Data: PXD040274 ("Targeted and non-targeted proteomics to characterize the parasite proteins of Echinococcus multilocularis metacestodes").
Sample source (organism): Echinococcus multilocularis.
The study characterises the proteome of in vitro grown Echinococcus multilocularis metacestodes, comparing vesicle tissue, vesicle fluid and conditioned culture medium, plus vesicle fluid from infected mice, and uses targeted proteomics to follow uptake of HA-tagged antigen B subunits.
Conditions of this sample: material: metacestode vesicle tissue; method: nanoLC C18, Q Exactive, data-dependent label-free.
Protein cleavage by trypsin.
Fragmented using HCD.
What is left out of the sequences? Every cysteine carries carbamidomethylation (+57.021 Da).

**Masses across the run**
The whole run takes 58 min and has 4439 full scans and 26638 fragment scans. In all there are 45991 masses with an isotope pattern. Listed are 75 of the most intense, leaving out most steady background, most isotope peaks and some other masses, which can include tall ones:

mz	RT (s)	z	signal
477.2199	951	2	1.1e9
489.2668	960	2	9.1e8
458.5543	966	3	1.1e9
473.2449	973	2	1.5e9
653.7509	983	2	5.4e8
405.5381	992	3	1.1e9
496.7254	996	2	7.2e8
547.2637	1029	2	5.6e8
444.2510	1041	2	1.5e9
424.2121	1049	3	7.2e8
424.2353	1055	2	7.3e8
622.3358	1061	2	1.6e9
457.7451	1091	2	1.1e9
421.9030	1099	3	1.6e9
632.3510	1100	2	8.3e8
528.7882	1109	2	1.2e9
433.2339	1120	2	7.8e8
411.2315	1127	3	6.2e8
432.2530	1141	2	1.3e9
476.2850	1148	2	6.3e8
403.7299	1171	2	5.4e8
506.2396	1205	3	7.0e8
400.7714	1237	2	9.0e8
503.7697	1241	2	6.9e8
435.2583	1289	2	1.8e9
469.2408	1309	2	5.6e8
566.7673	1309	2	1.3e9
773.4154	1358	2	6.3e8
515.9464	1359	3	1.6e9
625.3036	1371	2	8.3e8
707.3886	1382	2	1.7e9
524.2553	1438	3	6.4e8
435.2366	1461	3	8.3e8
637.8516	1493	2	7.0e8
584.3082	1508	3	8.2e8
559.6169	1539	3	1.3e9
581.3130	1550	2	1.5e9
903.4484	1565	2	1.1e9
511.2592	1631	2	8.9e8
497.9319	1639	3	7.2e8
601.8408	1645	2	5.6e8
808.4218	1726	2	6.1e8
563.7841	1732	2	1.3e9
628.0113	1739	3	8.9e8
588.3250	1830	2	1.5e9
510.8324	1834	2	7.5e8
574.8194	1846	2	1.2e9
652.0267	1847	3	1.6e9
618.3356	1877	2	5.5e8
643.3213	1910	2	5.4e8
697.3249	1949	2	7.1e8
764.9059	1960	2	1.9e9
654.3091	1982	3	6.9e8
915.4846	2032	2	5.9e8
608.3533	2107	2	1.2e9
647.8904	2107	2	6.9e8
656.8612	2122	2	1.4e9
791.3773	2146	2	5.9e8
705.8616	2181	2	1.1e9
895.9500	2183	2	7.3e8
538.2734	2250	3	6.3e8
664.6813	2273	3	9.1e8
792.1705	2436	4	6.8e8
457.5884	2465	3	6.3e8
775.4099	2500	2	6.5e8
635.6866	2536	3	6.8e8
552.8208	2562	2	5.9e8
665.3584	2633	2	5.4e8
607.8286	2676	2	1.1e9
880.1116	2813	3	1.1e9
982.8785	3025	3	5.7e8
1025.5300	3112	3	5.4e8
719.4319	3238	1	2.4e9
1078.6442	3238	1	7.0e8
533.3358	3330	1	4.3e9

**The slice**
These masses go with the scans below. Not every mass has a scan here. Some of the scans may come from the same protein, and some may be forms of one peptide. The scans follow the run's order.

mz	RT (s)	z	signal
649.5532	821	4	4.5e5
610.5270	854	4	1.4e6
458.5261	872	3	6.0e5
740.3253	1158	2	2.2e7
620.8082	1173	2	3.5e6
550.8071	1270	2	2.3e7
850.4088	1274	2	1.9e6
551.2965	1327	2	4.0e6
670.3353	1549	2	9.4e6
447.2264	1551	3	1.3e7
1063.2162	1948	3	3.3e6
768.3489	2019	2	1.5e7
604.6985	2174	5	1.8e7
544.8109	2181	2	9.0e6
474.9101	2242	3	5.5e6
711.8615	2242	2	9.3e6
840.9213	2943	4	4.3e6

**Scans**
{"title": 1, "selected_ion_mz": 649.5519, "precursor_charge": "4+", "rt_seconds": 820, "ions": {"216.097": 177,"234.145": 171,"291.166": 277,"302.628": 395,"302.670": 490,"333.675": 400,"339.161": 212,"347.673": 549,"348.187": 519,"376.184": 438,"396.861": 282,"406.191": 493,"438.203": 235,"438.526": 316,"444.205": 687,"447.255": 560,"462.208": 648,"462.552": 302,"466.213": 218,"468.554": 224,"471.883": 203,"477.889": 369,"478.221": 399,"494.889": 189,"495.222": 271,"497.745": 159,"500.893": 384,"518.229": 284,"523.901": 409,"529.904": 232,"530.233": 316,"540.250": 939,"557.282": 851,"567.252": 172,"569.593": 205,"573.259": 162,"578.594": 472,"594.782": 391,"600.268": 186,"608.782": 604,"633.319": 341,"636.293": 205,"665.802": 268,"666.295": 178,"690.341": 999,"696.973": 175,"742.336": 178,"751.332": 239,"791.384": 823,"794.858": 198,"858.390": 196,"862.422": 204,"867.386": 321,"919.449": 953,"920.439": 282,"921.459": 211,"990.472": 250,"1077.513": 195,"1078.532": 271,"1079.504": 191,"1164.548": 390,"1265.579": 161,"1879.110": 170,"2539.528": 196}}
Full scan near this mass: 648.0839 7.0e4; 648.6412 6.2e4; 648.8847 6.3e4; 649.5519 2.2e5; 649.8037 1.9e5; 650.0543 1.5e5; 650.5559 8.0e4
Leading candidate: RGGATNHGGDVGHNTSSAGATGGEVGGSK 0.99
Ions assigned:
m/z 690.341: y8
m/z 919.449: y11
m/z 540.250: b12(2+)
m/z 557.282: b6
m/z 791.384: y9
m/z 444.205: b14(3+)
m/z 462.208: b10(2+)
m/z 608.782: b13(2+)
m/z 447.255: y5
m/z 347.673: b7(2+)
m/z 348.187: y4
m/z 406.191: b13(3+)
m/z 578.594: b19(3+)
m/z 376.184: b8(2+)
m/z 478.221: b15(3+) iso1
m/z 1164.548: y14
m/z 477.889: b15(3+)
m/z 633.319: y7
m/z 867.386: b19(2+)
m/z 291.166: y3
m/z 665.802: b14(2+)
m/z 990.472: y12
m/z 751.332: b16-NH3(2+)
m/z 339.161: b7-NH3(2+)
m/z 862.422: y10
m/z 858.390: b19-H2O(2+)
m/z 1077.513: y13
m/z 1079.504: b12
m/z 600.268: b13-NH3(2+)
m/z 216.097: internal TN
m/z 234.145: y2
m/z 1265.579: y15

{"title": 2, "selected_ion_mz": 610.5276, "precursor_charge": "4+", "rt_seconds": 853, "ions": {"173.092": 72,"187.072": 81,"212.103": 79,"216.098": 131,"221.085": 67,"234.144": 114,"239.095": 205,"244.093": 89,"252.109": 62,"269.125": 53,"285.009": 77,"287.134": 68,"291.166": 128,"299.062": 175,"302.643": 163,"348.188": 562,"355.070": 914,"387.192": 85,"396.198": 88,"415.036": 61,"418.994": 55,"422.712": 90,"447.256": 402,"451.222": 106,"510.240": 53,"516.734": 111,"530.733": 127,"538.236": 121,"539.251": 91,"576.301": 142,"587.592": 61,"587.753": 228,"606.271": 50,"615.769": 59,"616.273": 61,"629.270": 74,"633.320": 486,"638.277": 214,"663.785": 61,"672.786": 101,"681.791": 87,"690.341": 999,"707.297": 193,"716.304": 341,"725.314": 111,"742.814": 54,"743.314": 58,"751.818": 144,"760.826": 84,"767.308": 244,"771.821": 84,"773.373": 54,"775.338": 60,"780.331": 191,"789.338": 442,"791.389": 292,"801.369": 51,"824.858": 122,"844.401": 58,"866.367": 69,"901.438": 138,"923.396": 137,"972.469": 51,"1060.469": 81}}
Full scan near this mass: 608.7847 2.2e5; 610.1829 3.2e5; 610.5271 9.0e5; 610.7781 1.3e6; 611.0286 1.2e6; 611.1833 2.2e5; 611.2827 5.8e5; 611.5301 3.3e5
Compared with scan 1, this peptide measures about 156.10 Da lighter. Shared peaks include that scan's y2, y3, y4, y5, y7, y8 and y9. Moved by the same mass, divided by the ion's charge: that scan's b12 to 923.396 (b11 here), b13(2+) to 530.733 (b12(2+) here), b14(2+) to 587.753 (b13(2+) here), b19(2+) to 789.338 (b18(2+) here).
Leading candidate: GGATNHGGDVGHNTSSAGATGGEVGGSK 0.99
Ions assigned:
m/z 690.341: y8
m/z 348.188: y4
m/z 633.320: y7
m/z 789.338: b18(2+)
m/z 447.256: y5
m/z 716.304: b16-H2O(2+)
m/z 791.389: y9
m/z 767.308: b9
m/z 587.753: b13(2+)
m/z 638.277: b14(2+)
m/z 780.331: b18-H2O(2+)
m/z 751.818: b17-H2O(2+)
m/z 576.301: y6
m/z 901.438: y11-H2O
m/z 923.396: b11
m/z 216.098: internal TN
m/z 291.166: y3
m/z 530.733: b12(2+)
m/z 824.858: b19(2+)
m/z 538.236: b6
m/z 234.144: y2
m/z 725.314: b16(2+)
m/z 451.222: y11-H2O(2+)
m/z 672.786: b15-H2O(2+)
m/z 422.712: y10-H2O(2+)
m/z 244.093: internal GGE
m/z 396.198: y9(2+)
m/z 681.791: b15(2+)
m/z 387.192: y9-H2O(2+)
m/z 760.826: b17(2+)
m/z 187.072: internal GE
m/z 629.270: b14-H2O(2+)
m/z 173.092: internal AT
m/z 866.367: b10
m/z 287.134: b4
m/z 252.109: internal NH
m/z 773.373: y9-H2O
m/z 510.240: a6
m/z 269.125: b4-H2O
m/z 972.469: y12-H2O
m/z 606.271: precursor-NH3(4+)

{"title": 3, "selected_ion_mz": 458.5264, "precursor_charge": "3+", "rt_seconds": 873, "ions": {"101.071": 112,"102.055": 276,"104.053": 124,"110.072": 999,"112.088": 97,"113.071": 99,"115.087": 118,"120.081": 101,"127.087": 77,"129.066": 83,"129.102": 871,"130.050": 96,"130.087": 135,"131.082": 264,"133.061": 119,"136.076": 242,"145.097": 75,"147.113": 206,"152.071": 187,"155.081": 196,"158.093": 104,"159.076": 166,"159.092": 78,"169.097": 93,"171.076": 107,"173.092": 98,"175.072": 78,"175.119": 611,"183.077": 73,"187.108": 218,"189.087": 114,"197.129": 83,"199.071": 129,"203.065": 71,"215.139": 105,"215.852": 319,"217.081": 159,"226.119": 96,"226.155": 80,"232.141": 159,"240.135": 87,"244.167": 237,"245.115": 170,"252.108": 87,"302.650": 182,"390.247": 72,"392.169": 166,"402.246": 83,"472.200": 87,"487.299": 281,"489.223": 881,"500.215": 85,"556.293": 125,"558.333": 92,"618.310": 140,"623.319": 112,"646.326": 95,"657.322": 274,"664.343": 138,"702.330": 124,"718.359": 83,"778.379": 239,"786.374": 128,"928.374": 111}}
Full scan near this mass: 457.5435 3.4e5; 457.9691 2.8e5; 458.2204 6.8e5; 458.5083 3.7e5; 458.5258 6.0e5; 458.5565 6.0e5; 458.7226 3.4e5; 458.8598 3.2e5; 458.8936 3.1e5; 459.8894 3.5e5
Leading candidate: no peptide assigned

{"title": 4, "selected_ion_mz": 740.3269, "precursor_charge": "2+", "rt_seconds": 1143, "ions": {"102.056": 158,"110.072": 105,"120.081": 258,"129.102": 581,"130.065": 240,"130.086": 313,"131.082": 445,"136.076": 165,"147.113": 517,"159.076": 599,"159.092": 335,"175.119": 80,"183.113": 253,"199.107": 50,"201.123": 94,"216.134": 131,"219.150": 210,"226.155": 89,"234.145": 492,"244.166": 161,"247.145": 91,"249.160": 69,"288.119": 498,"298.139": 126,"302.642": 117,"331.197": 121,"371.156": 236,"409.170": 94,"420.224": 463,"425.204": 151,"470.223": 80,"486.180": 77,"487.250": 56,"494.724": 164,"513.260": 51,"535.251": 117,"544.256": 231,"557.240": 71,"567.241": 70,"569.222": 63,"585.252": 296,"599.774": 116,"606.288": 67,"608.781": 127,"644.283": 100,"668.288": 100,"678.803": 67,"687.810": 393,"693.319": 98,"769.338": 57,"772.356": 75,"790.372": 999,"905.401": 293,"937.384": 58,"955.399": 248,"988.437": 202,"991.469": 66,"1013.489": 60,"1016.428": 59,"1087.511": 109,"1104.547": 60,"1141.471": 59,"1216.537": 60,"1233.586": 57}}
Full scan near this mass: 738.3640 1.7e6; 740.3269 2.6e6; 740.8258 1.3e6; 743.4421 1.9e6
Leading candidate: no confident match

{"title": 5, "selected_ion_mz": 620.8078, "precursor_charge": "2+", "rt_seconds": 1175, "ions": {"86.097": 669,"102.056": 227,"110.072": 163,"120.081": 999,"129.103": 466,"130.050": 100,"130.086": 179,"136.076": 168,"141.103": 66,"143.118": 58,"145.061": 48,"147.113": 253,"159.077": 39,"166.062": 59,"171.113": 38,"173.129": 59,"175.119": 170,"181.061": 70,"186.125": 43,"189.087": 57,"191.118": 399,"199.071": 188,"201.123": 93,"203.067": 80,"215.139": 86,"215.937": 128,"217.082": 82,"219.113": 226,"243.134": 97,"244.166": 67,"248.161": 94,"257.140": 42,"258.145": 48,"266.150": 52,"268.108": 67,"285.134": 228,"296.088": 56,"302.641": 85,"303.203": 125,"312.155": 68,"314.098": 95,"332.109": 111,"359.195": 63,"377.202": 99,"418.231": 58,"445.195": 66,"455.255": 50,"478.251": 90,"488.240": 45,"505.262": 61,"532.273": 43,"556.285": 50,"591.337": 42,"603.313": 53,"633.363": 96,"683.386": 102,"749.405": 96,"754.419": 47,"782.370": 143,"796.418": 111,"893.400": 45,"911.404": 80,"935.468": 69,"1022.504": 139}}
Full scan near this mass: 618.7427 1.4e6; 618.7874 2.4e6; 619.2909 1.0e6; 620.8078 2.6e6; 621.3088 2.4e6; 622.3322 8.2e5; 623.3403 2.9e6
Leading candidate: FASGEGTLTETK 0.99
Ions assigned:
m/z 120.081: immonium F
m/z 86.097: immonium L/I
m/z 129.103: y1-H2O
m/z 191.118: a2
m/z 147.113: y1
m/z 102.056: immonium E
m/z 219.113: b2
m/z 130.086: y1-NH3
m/z 1022.504: y10
m/z 377.202: y3
m/z 749.405: y7
m/z 248.161: y2
m/z 478.251: y4
m/z 215.139: internal TL
m/z 935.468: y9
m/z 359.195: y3-H2O
m/z 145.061: internal SG
m/z 591.337: y5
m/z 159.077: internal AS

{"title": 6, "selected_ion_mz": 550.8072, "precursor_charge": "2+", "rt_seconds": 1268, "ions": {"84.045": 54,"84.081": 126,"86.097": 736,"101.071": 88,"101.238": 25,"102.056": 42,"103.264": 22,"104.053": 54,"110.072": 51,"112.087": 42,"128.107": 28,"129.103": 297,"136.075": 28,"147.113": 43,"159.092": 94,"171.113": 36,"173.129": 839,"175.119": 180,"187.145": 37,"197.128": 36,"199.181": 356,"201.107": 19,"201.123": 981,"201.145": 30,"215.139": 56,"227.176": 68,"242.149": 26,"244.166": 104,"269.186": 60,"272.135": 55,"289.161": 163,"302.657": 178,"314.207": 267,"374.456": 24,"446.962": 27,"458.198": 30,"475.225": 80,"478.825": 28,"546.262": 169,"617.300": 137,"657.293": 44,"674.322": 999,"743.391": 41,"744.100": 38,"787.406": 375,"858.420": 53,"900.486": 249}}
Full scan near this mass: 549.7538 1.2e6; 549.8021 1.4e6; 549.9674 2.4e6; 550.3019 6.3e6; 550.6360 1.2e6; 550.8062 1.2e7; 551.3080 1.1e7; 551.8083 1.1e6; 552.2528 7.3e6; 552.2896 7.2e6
Leading candidate: TVLIGAAGENR 0.99
Ions assigned:
m/z 674.322: y7
m/z 201.123: b2
m/z 173.129: a2
m/z 86.097: immonium L/I
m/z 787.406: y8
m/z 199.181: internal LI-CO
m/z 314.207: b3
m/z 900.486: y9
m/z 175.119: y1
m/z 546.262: y5
m/z 289.161: y2
m/z 617.300: y6
m/z 475.225: y4
m/z 227.176: internal LI
m/z 272.135: y2-NH3
m/z 84.045: immonium E-H2O
m/z 657.293: y7-NH3
m/z 102.056: immonium E
m/z 112.087: immonium R-NH3
m/z 171.113: internal IG
m/z 458.198: y4-NH3
m/z 242.149: internal IGA

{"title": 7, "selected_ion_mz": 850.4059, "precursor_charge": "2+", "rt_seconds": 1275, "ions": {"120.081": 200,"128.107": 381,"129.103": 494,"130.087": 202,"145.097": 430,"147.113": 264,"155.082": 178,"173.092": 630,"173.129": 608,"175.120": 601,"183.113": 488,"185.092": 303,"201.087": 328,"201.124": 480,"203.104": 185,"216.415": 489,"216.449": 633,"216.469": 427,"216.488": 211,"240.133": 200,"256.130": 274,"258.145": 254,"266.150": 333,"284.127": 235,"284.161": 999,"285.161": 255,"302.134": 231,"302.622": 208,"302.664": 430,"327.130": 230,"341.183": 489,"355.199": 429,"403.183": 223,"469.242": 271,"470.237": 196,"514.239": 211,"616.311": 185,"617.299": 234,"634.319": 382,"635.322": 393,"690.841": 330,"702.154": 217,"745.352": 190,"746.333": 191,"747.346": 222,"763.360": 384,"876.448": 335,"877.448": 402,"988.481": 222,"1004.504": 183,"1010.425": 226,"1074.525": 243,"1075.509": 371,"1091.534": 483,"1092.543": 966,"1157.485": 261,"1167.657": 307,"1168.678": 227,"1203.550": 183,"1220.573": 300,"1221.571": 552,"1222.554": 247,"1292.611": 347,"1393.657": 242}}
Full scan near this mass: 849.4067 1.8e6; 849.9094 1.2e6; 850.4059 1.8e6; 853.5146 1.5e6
Leading candidate: NRHNSLIPCEM[Oxidation]GQK 0.25; alternatively something else 0.75
Ions assigned:
m/z 1092.543: b9
m/z 1221.571: b10
m/z 129.103: y1-H2O
m/z 1091.534: y9
m/z 1075.509: b9-NH3
m/z 1292.611: y11
m/z 147.113: y1
m/z 258.145: y2-NH3
m/z 1074.525: b9-H2O
m/z 130.087: y1-NH3
m/z 1203.550: b10-H2O

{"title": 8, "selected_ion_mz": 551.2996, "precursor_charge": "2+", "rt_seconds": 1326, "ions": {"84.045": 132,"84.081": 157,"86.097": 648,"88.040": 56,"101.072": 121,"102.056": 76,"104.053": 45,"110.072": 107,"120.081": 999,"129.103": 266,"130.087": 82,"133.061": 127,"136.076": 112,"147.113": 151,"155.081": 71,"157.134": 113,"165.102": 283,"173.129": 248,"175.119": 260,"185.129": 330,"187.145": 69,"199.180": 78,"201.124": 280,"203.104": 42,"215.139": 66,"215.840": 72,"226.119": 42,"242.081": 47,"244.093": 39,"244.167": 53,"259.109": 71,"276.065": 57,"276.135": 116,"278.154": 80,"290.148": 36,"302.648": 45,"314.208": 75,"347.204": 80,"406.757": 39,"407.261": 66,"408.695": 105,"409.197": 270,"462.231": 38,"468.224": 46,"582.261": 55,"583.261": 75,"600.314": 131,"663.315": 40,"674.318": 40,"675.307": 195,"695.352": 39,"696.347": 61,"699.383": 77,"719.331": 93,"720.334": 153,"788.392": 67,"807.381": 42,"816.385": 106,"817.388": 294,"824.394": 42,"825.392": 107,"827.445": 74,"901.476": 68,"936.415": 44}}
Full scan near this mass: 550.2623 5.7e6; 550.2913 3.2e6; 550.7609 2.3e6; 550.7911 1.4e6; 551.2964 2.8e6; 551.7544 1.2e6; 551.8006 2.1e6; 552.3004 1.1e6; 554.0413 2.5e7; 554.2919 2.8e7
Compared with scan 6, this peptide measures about 0.98 Da heavier. The peaks in common include that scan's b2, b3 and y1. Shifted by that mass: scan 6's y2 to 290.148, y7 to 675.307, y8 to 788.392, y9 to 901.476.
Leading candidate: TVLIGAAGEN[Deamidated]R 0.98
Ions assigned:
m/z 86.097: immonium L/I
m/z 201.124: b2
m/z 175.119: y1
m/z 173.129: a2
m/z 675.307: y7
m/z 84.045: immonium E-H2O
m/z 102.056: immonium E
m/z 314.208: b3
m/z 901.476: y9
m/z 788.392: y8
m/z 290.148: y2

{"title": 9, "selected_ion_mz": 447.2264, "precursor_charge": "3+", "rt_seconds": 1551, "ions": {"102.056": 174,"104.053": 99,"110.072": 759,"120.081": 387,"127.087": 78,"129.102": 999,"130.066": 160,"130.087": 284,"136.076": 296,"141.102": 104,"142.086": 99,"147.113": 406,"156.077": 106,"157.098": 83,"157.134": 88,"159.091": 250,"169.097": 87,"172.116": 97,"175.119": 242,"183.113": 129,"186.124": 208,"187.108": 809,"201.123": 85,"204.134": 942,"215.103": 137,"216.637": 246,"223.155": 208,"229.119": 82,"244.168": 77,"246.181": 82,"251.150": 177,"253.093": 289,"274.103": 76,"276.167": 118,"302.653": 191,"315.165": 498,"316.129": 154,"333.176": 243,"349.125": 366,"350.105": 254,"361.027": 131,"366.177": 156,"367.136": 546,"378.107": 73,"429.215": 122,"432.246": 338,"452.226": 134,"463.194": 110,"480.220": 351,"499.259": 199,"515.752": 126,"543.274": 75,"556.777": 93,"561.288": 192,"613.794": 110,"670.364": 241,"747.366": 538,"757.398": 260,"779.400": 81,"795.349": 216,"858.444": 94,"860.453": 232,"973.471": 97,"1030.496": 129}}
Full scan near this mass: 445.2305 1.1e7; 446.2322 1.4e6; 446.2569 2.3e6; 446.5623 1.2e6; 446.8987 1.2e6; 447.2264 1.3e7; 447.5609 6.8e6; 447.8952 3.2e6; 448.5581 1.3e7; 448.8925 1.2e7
Leading candidate: INDHIWEVEGK 0.99
Ions assigned:
m/z 129.102: y1-H2O
m/z 204.134: y2
m/z 187.108: y2-NH3
m/z 110.072: immonium H
m/z 367.136: internal NDH
m/z 747.366: y6
m/z 315.165: a3
m/z 147.113: y1
m/z 480.220: b4
m/z 432.246: y4
m/z 253.093: internal DH
m/z 130.087: y1-NH3
m/z 159.091: immonium W
m/z 333.176: y3
m/z 860.453: y7
m/z 186.124: y2-H2O
m/z 223.155: internal HI-CO
m/z 499.259: y8(2+)
m/z 561.288: y5
m/z 251.150: internal HI
m/z 102.056: immonium E
m/z 366.177: internal DHI
m/z 316.129: internal WE
m/z 452.226: a4
m/z 429.215: internal IWE
m/z 613.794: y10(2+)
m/z 463.194: b4-NH3
m/z 556.777: y9(2+)
m/z 201.123: internal EV-CO
m/z 229.119: internal EV
m/z 543.274: y5-H2O

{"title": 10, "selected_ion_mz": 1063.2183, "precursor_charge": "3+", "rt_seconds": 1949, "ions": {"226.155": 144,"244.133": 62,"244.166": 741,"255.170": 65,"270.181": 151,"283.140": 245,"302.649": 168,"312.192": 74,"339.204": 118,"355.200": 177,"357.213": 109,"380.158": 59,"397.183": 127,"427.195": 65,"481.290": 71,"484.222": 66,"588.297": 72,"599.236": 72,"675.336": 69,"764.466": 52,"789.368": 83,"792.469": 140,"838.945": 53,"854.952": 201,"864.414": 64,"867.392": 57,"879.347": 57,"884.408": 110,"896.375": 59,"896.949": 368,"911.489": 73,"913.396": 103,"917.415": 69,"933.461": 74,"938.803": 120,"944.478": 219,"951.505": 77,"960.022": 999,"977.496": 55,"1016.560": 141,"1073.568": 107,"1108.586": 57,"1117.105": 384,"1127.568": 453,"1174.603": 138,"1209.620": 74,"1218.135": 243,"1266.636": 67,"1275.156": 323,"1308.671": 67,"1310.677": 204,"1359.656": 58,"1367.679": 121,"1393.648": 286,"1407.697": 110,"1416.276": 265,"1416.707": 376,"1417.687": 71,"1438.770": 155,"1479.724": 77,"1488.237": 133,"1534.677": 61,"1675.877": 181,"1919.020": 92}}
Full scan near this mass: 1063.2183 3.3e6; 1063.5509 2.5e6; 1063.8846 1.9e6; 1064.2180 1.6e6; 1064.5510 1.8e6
Leading candidate: LVGSPNANSDSNLPLGGRPTIPLQNSSQEPK 0.99
Ions assigned:
m/z 960.022: y18(2+)
m/z 244.166: y2
m/z 1127.568: y10
m/z 1117.105: y21(2+)
m/z 1275.156: y24(2+)
m/z 283.140: internal PNA
m/z 1218.135: y23(2+)
m/z 1310.677: y25(2+)
m/z 854.952: y16(2+)
m/z 355.200: y3-H2O
m/z 1438.770: y13
m/z 270.181: b3
m/z 226.155: y2-H2O
m/z 1016.560: y19(2+)
m/z 1174.603: y22(2+)
m/z 1488.237: y29(2+)
m/z 397.183: internal PNAN
m/z 1367.679: y26(2+)
m/z 339.204: b4-H2O
m/z 1407.697: y27-NH3(2+)
m/z 357.213: b4
m/z 1073.568: y20(2+)
m/z 1919.020: y18
m/z 789.368: y7
m/z 951.505: y18-NH3(2+)
m/z 1479.724: b15
m/z 312.192: internal PTI
m/z 1209.620: y23-NH3(2+)
m/z 911.489: y17(2+)
m/z 588.297: y5
m/z 481.290: internal PLGGR
m/z 917.415: y8
m/z 675.336: y6
m/z 1266.636: y24-NH3(2+)
m/z 1108.586: y21-NH3(2+)

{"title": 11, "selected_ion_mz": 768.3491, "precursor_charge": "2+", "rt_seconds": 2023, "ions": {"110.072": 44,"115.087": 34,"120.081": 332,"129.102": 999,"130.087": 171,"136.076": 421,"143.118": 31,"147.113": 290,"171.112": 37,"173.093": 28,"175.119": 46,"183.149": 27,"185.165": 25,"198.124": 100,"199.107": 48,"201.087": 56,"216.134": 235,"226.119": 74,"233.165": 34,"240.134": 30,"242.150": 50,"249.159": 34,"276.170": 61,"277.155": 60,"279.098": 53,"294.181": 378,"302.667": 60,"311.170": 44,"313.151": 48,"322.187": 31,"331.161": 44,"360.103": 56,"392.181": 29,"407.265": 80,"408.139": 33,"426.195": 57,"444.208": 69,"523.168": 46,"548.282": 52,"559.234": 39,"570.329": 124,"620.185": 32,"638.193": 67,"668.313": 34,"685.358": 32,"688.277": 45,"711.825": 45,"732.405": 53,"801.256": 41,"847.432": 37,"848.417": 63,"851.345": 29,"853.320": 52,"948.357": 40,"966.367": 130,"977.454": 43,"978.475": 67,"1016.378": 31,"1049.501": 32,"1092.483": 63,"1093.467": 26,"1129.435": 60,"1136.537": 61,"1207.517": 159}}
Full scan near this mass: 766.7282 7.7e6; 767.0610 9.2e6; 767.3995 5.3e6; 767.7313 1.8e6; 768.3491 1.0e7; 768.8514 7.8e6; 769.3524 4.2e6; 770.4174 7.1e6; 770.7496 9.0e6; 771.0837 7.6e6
Leading candidate: [Acetyl]-ASKDDEYDYLFK 0.99
Ions assigned:
m/z 129.102: y1-H2O
m/z 136.076: immonium Y
m/z 294.181: y2
m/z 120.081: immonium F
m/z 147.113: y1
m/z 216.134: internal SK
m/z 130.087: y1-NH3
m/z 1207.517: y9
m/z 966.367: b8
m/z 570.329: y4
m/z 198.124: internal SK-H2O
m/z 407.265: y3
m/z 444.208: b4
m/z 1092.483: y8
m/z 848.417: y6
m/z 276.170: y2-H2O
m/z 1129.435: b9
m/z 277.155: y2-NH3
m/z 426.195: b4-H2O
m/z 360.103: internal DDE
m/z 201.087: b2
m/z 279.098: internal YD
m/z 313.151: internal SKD-H2O
m/z 523.168: internal DDEY
m/z 711.825: y11(2+)
m/z 688.277: b6
m/z 311.170: b3-H2O
m/z 331.161: internal SKD
m/z 977.454: y7
m/z 948.357: b8-H2O
m/z 559.234: b5
m/z 668.313: y10(2+)
m/z 408.139: internal DEY
m/z 685.358: y5
m/z 392.181: internal DYL
m/z 851.345: b7
m/z 173.093: a2

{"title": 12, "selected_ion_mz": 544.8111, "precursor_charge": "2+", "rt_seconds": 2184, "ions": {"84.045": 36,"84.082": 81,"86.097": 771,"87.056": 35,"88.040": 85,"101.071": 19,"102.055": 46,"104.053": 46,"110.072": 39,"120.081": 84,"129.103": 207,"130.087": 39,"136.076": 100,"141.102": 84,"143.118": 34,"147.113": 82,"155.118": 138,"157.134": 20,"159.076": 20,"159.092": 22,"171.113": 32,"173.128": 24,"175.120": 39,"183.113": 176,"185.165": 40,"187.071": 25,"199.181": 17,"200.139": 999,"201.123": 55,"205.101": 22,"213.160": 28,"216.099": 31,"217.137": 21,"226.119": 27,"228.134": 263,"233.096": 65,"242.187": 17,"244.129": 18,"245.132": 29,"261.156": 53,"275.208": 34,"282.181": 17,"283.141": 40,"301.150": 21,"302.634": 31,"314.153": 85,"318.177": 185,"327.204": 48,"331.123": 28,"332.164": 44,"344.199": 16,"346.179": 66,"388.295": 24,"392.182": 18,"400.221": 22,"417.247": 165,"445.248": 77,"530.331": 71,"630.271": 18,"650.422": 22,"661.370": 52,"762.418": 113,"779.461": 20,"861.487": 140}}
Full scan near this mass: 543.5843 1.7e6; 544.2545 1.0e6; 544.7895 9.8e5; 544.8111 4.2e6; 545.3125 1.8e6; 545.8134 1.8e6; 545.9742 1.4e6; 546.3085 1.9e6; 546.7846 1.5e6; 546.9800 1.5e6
Leading candidate: NIVTMLVGNK 0.99
Ions assigned:
m/z 200.139: a2
m/z 86.097: immonium L/I
m/z 228.134: b2
m/z 129.103: y1-H2O
m/z 318.177: y3
m/z 183.113: internal VT-H2O
m/z 417.247: y4
m/z 861.487: y8
m/z 762.418: y7
m/z 314.153: internal VTM-H2O
m/z 147.113: y1
m/z 84.082: immonium K-NH3
m/z 445.248: internal IVTM
m/z 530.331: y5
m/z 346.179: internal TML
m/z 233.096: internal TM
m/z 201.123: internal VT
m/z 261.156: y2
m/z 661.370: y6
m/z 327.204: b3
m/z 104.053: immonium M
m/z 332.164: internal VTM
m/z 185.165: internal IV-CO
m/z 130.087: y1-NH3
m/z 87.056: a1
m/z 245.132: internal ML
m/z 213.160: internal IV
m/z 173.128: internal VT-CO
m/z 205.101: internal TM-CO
m/z 400.221: y4-NH3
m/z 217.137: internal ML-CO
m/z 301.150: y3-NH3
m/z 244.129: y2-NH3
m/z 344.199: internal MLV

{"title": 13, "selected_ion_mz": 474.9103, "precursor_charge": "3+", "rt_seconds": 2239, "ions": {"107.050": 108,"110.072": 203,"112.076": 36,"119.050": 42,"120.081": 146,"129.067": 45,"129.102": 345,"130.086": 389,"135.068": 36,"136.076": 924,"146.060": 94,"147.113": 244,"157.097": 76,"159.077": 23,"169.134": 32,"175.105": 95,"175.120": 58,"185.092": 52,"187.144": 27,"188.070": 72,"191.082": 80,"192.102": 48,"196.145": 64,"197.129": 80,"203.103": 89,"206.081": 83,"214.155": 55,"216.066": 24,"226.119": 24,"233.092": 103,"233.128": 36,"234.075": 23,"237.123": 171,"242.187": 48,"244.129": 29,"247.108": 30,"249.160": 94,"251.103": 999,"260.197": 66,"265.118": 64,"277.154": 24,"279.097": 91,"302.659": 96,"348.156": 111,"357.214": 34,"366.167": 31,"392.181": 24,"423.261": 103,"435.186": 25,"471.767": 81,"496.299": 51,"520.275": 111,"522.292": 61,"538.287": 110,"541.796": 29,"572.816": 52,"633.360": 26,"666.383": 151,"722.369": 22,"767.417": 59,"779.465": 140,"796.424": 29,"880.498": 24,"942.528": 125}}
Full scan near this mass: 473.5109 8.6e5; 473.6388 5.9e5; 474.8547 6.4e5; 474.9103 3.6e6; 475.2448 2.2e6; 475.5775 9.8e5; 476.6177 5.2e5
Leading candidate: DYTTYLKDYLK 0.99
Ions assigned:
m/z 251.103: a2
m/z 136.076: immonium Y
m/z 130.086: y1-NH3
m/z 129.102: y1-H2O
m/z 147.113: y1
m/z 237.123: internal YT-CO
m/z 666.383: y5
m/z 779.465: y6
m/z 942.528: y7
m/z 348.156: internal YTT-H2O
m/z 520.275: y4-H2O
m/z 538.287: y4
m/z 423.261: y3
m/z 249.160: internal YL-CO
m/z 279.097: b2
m/z 203.103: internal TT
m/z 471.767: y7(2+)
m/z 260.197: y2
m/z 265.118: internal YT
m/z 522.292: y8(2+)
m/z 572.816: y9(2+)
m/z 185.092: internal TT-H2O
m/z 242.187: y2-H2O
m/z 357.214: internal LKD
m/z 366.167: internal YTT
m/z 247.108: internal YT-H2O
m/z 244.129: internal KD
m/z 277.154: internal YL
m/z 392.181: internal DYL

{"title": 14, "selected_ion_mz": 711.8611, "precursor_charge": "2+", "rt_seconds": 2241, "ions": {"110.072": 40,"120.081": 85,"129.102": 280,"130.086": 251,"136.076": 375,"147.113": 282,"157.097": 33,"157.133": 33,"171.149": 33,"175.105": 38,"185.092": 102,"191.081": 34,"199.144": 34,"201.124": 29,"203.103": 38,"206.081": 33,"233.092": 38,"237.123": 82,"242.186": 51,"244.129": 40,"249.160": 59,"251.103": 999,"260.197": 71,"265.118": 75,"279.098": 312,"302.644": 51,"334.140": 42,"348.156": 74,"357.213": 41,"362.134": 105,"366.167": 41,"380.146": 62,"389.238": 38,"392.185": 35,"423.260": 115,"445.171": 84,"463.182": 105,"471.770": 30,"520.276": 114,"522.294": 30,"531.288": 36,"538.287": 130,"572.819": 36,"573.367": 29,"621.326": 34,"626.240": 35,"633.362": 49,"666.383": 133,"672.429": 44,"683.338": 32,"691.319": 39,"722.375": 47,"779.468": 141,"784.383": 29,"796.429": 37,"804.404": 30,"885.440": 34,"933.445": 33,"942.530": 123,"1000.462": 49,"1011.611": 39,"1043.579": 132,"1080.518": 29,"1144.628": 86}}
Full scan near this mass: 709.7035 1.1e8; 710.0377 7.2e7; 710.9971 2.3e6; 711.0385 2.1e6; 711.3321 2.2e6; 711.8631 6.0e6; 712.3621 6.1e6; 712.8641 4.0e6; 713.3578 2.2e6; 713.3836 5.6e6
Same neutral mass as scan 13, at another charge and at about the same time. The peaks in common include scan 13's y3, y4, y5, y6, y7, y7(2+), y8(2+) and y9(2+).
Leading candidate: DYTTYLKDYLK 0.99
Ions assigned:
m/z 251.103: a2
m/z 136.076: immonium Y
m/z 279.098: b2
m/z 147.113: y1
m/z 129.102: y1-H2O
m/z 130.086: y1-NH3
m/z 779.468: y6
m/z 666.383: y5
m/z 1043.579: y8
m/z 538.287: y4
m/z 942.530: y7
m/z 423.260: y3
m/z 520.276: y4-H2O
m/z 362.134: b3-H2O
m/z 463.182: b4-H2O
m/z 185.092: internal TT-H2O
m/z 1144.628: y9
m/z 237.123: internal YT-CO
m/z 265.118: internal YT
m/z 348.156: internal YTT-H2O
m/z 260.197: y2
m/z 380.146: b3
m/z 242.186: y2-H2O
m/z 1000.462: b8
m/z 357.213: internal LKD
m/z 366.167: internal YTT
m/z 244.129: internal KD
m/z 203.103: internal TT
m/z 572.819: y9(2+)
m/z 392.185: internal DYL
m/z 885.440: b7
m/z 471.770: y7(2+)
m/z 522.294: y8(2+)

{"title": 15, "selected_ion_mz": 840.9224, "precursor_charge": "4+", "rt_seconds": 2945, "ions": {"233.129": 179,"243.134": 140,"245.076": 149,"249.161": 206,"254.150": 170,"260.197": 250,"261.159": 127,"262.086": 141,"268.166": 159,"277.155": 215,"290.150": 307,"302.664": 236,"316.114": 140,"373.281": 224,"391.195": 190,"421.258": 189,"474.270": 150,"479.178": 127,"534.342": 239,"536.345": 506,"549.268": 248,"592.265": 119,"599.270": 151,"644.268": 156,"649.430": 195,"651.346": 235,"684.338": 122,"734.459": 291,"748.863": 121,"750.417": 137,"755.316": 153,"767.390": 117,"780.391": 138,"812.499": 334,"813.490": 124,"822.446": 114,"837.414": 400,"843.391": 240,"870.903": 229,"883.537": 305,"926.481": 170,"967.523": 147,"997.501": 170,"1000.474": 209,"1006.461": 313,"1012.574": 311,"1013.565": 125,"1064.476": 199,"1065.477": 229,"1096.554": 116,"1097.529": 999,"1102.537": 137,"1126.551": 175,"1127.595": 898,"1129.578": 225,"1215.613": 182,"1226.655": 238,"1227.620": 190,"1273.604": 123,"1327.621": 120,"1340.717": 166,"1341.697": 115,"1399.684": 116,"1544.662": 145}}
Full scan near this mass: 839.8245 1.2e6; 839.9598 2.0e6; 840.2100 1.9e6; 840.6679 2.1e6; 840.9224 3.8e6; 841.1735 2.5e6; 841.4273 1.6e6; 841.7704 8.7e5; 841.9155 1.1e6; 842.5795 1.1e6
Leading candidate: AFAESAQLHFIETSALDSTNVDEAYIYLLK via the M+1 peak 0.80; alternatively AFAESAQLHFIETSALDSTN[Deamidated]VDEAYIYLLK 0.10
Ions assigned, taking the likeliest candidate:
m/z 1127.595: y9
m/z 536.345: y4
m/z 812.499: y6
m/z 1012.574: y8
m/z 290.150: b3
m/z 883.537: y7
m/z 260.197: y2
m/z 1226.655: y10
m/z 1129.578: y20(2+)
m/z 373.281: y3
m/z 649.430: y5
m/z 1215.613: b11
m/z 1340.717: y11
m/z 316.114: internal DEA
m/z 1102.537: b10
m/z 479.178: internal DEAY
m/z 1327.621: b12-NH3

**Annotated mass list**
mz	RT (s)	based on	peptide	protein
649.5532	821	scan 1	RGGATNHGGDVGHNTSSAGATGGEVGGSK	Vang protein 1 (A0A087W1E9)
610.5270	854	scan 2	GGATNHGGDVGHNTSSAGATGGEVGGSK	Vang protein 1 (A0A087W1E9)
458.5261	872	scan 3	not assigned	-
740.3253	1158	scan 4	not assigned	-
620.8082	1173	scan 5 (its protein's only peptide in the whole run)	FASGEGTLTETK	Integrin linked kinase associated (A0A087W0Y3) (rests on one peptide)
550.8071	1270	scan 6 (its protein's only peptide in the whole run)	TVLIGAAGENR	Expressed conserved protein (A0A087VXW8) (rests on one peptide)
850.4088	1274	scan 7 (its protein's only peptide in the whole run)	NRHNSLIPCEM[Oxidation]GQK (only a guess)	DUF5744 domain-containing protein (A0A068XZT2), if the peptide is right (rests on one peptide)
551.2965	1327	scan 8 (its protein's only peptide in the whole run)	TVLIGAAGEN[Deamidated]R	Expressed conserved protein (A0A087VXW8) (rests on one peptide)
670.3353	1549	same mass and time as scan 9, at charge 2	INDHIWEVEGK	Translationally controlled tumor protein (A0A087VXE6)
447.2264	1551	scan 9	INDHIWEVEGK	Translationally controlled tumor protein (A0A087VXE6)
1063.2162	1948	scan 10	LVGSPNANSDSNLPLGGRPTIPLQNSSQEPK	Ras-related protein Rab-25 (A0A068XW28)
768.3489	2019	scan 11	[Acetyl]-ASKDDEYDYLFK	Ras-related protein Rab-25 (A0A068XW28)
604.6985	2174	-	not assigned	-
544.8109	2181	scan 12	NIVTMLVGNK	Ras-related protein Rab-25 (A0A068XW28)
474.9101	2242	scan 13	DYTTYLKDYLK	Translationally controlled tumor protein (A0A087VXE6)
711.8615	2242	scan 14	DYTTYLKDYLK	Translationally controlled tumor protein (A0A087VXE6)
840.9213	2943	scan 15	AFAESAQLHFIETSALDSTNVDEAYIYLLK via the M+1 peak (uncertain)	Ras-related protein Rab-25 (A0A068XW28)

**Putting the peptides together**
- Scans 1 and 2: 2 peptides of Vang protein 1 (EmuJ_000237300, A0A087W1E9). These scans cover residues 465-493 of its 845 residues.
- Scans 9, 13 and 14: 2 peptides of Translationally controlled tumor protein (EmuJ_000058000, A0A087VXE6). These scans cover residues 53-63 and 115-125 of its 202 residues.
- Scans 10, 11, 12 and 15: 4 peptides of Ras-related protein Rab-25 (EmuJ_000349500, A0A068XW28). These scans cover residues 2-13, 116-125, 141-170 and 175-205 of its 212 residues.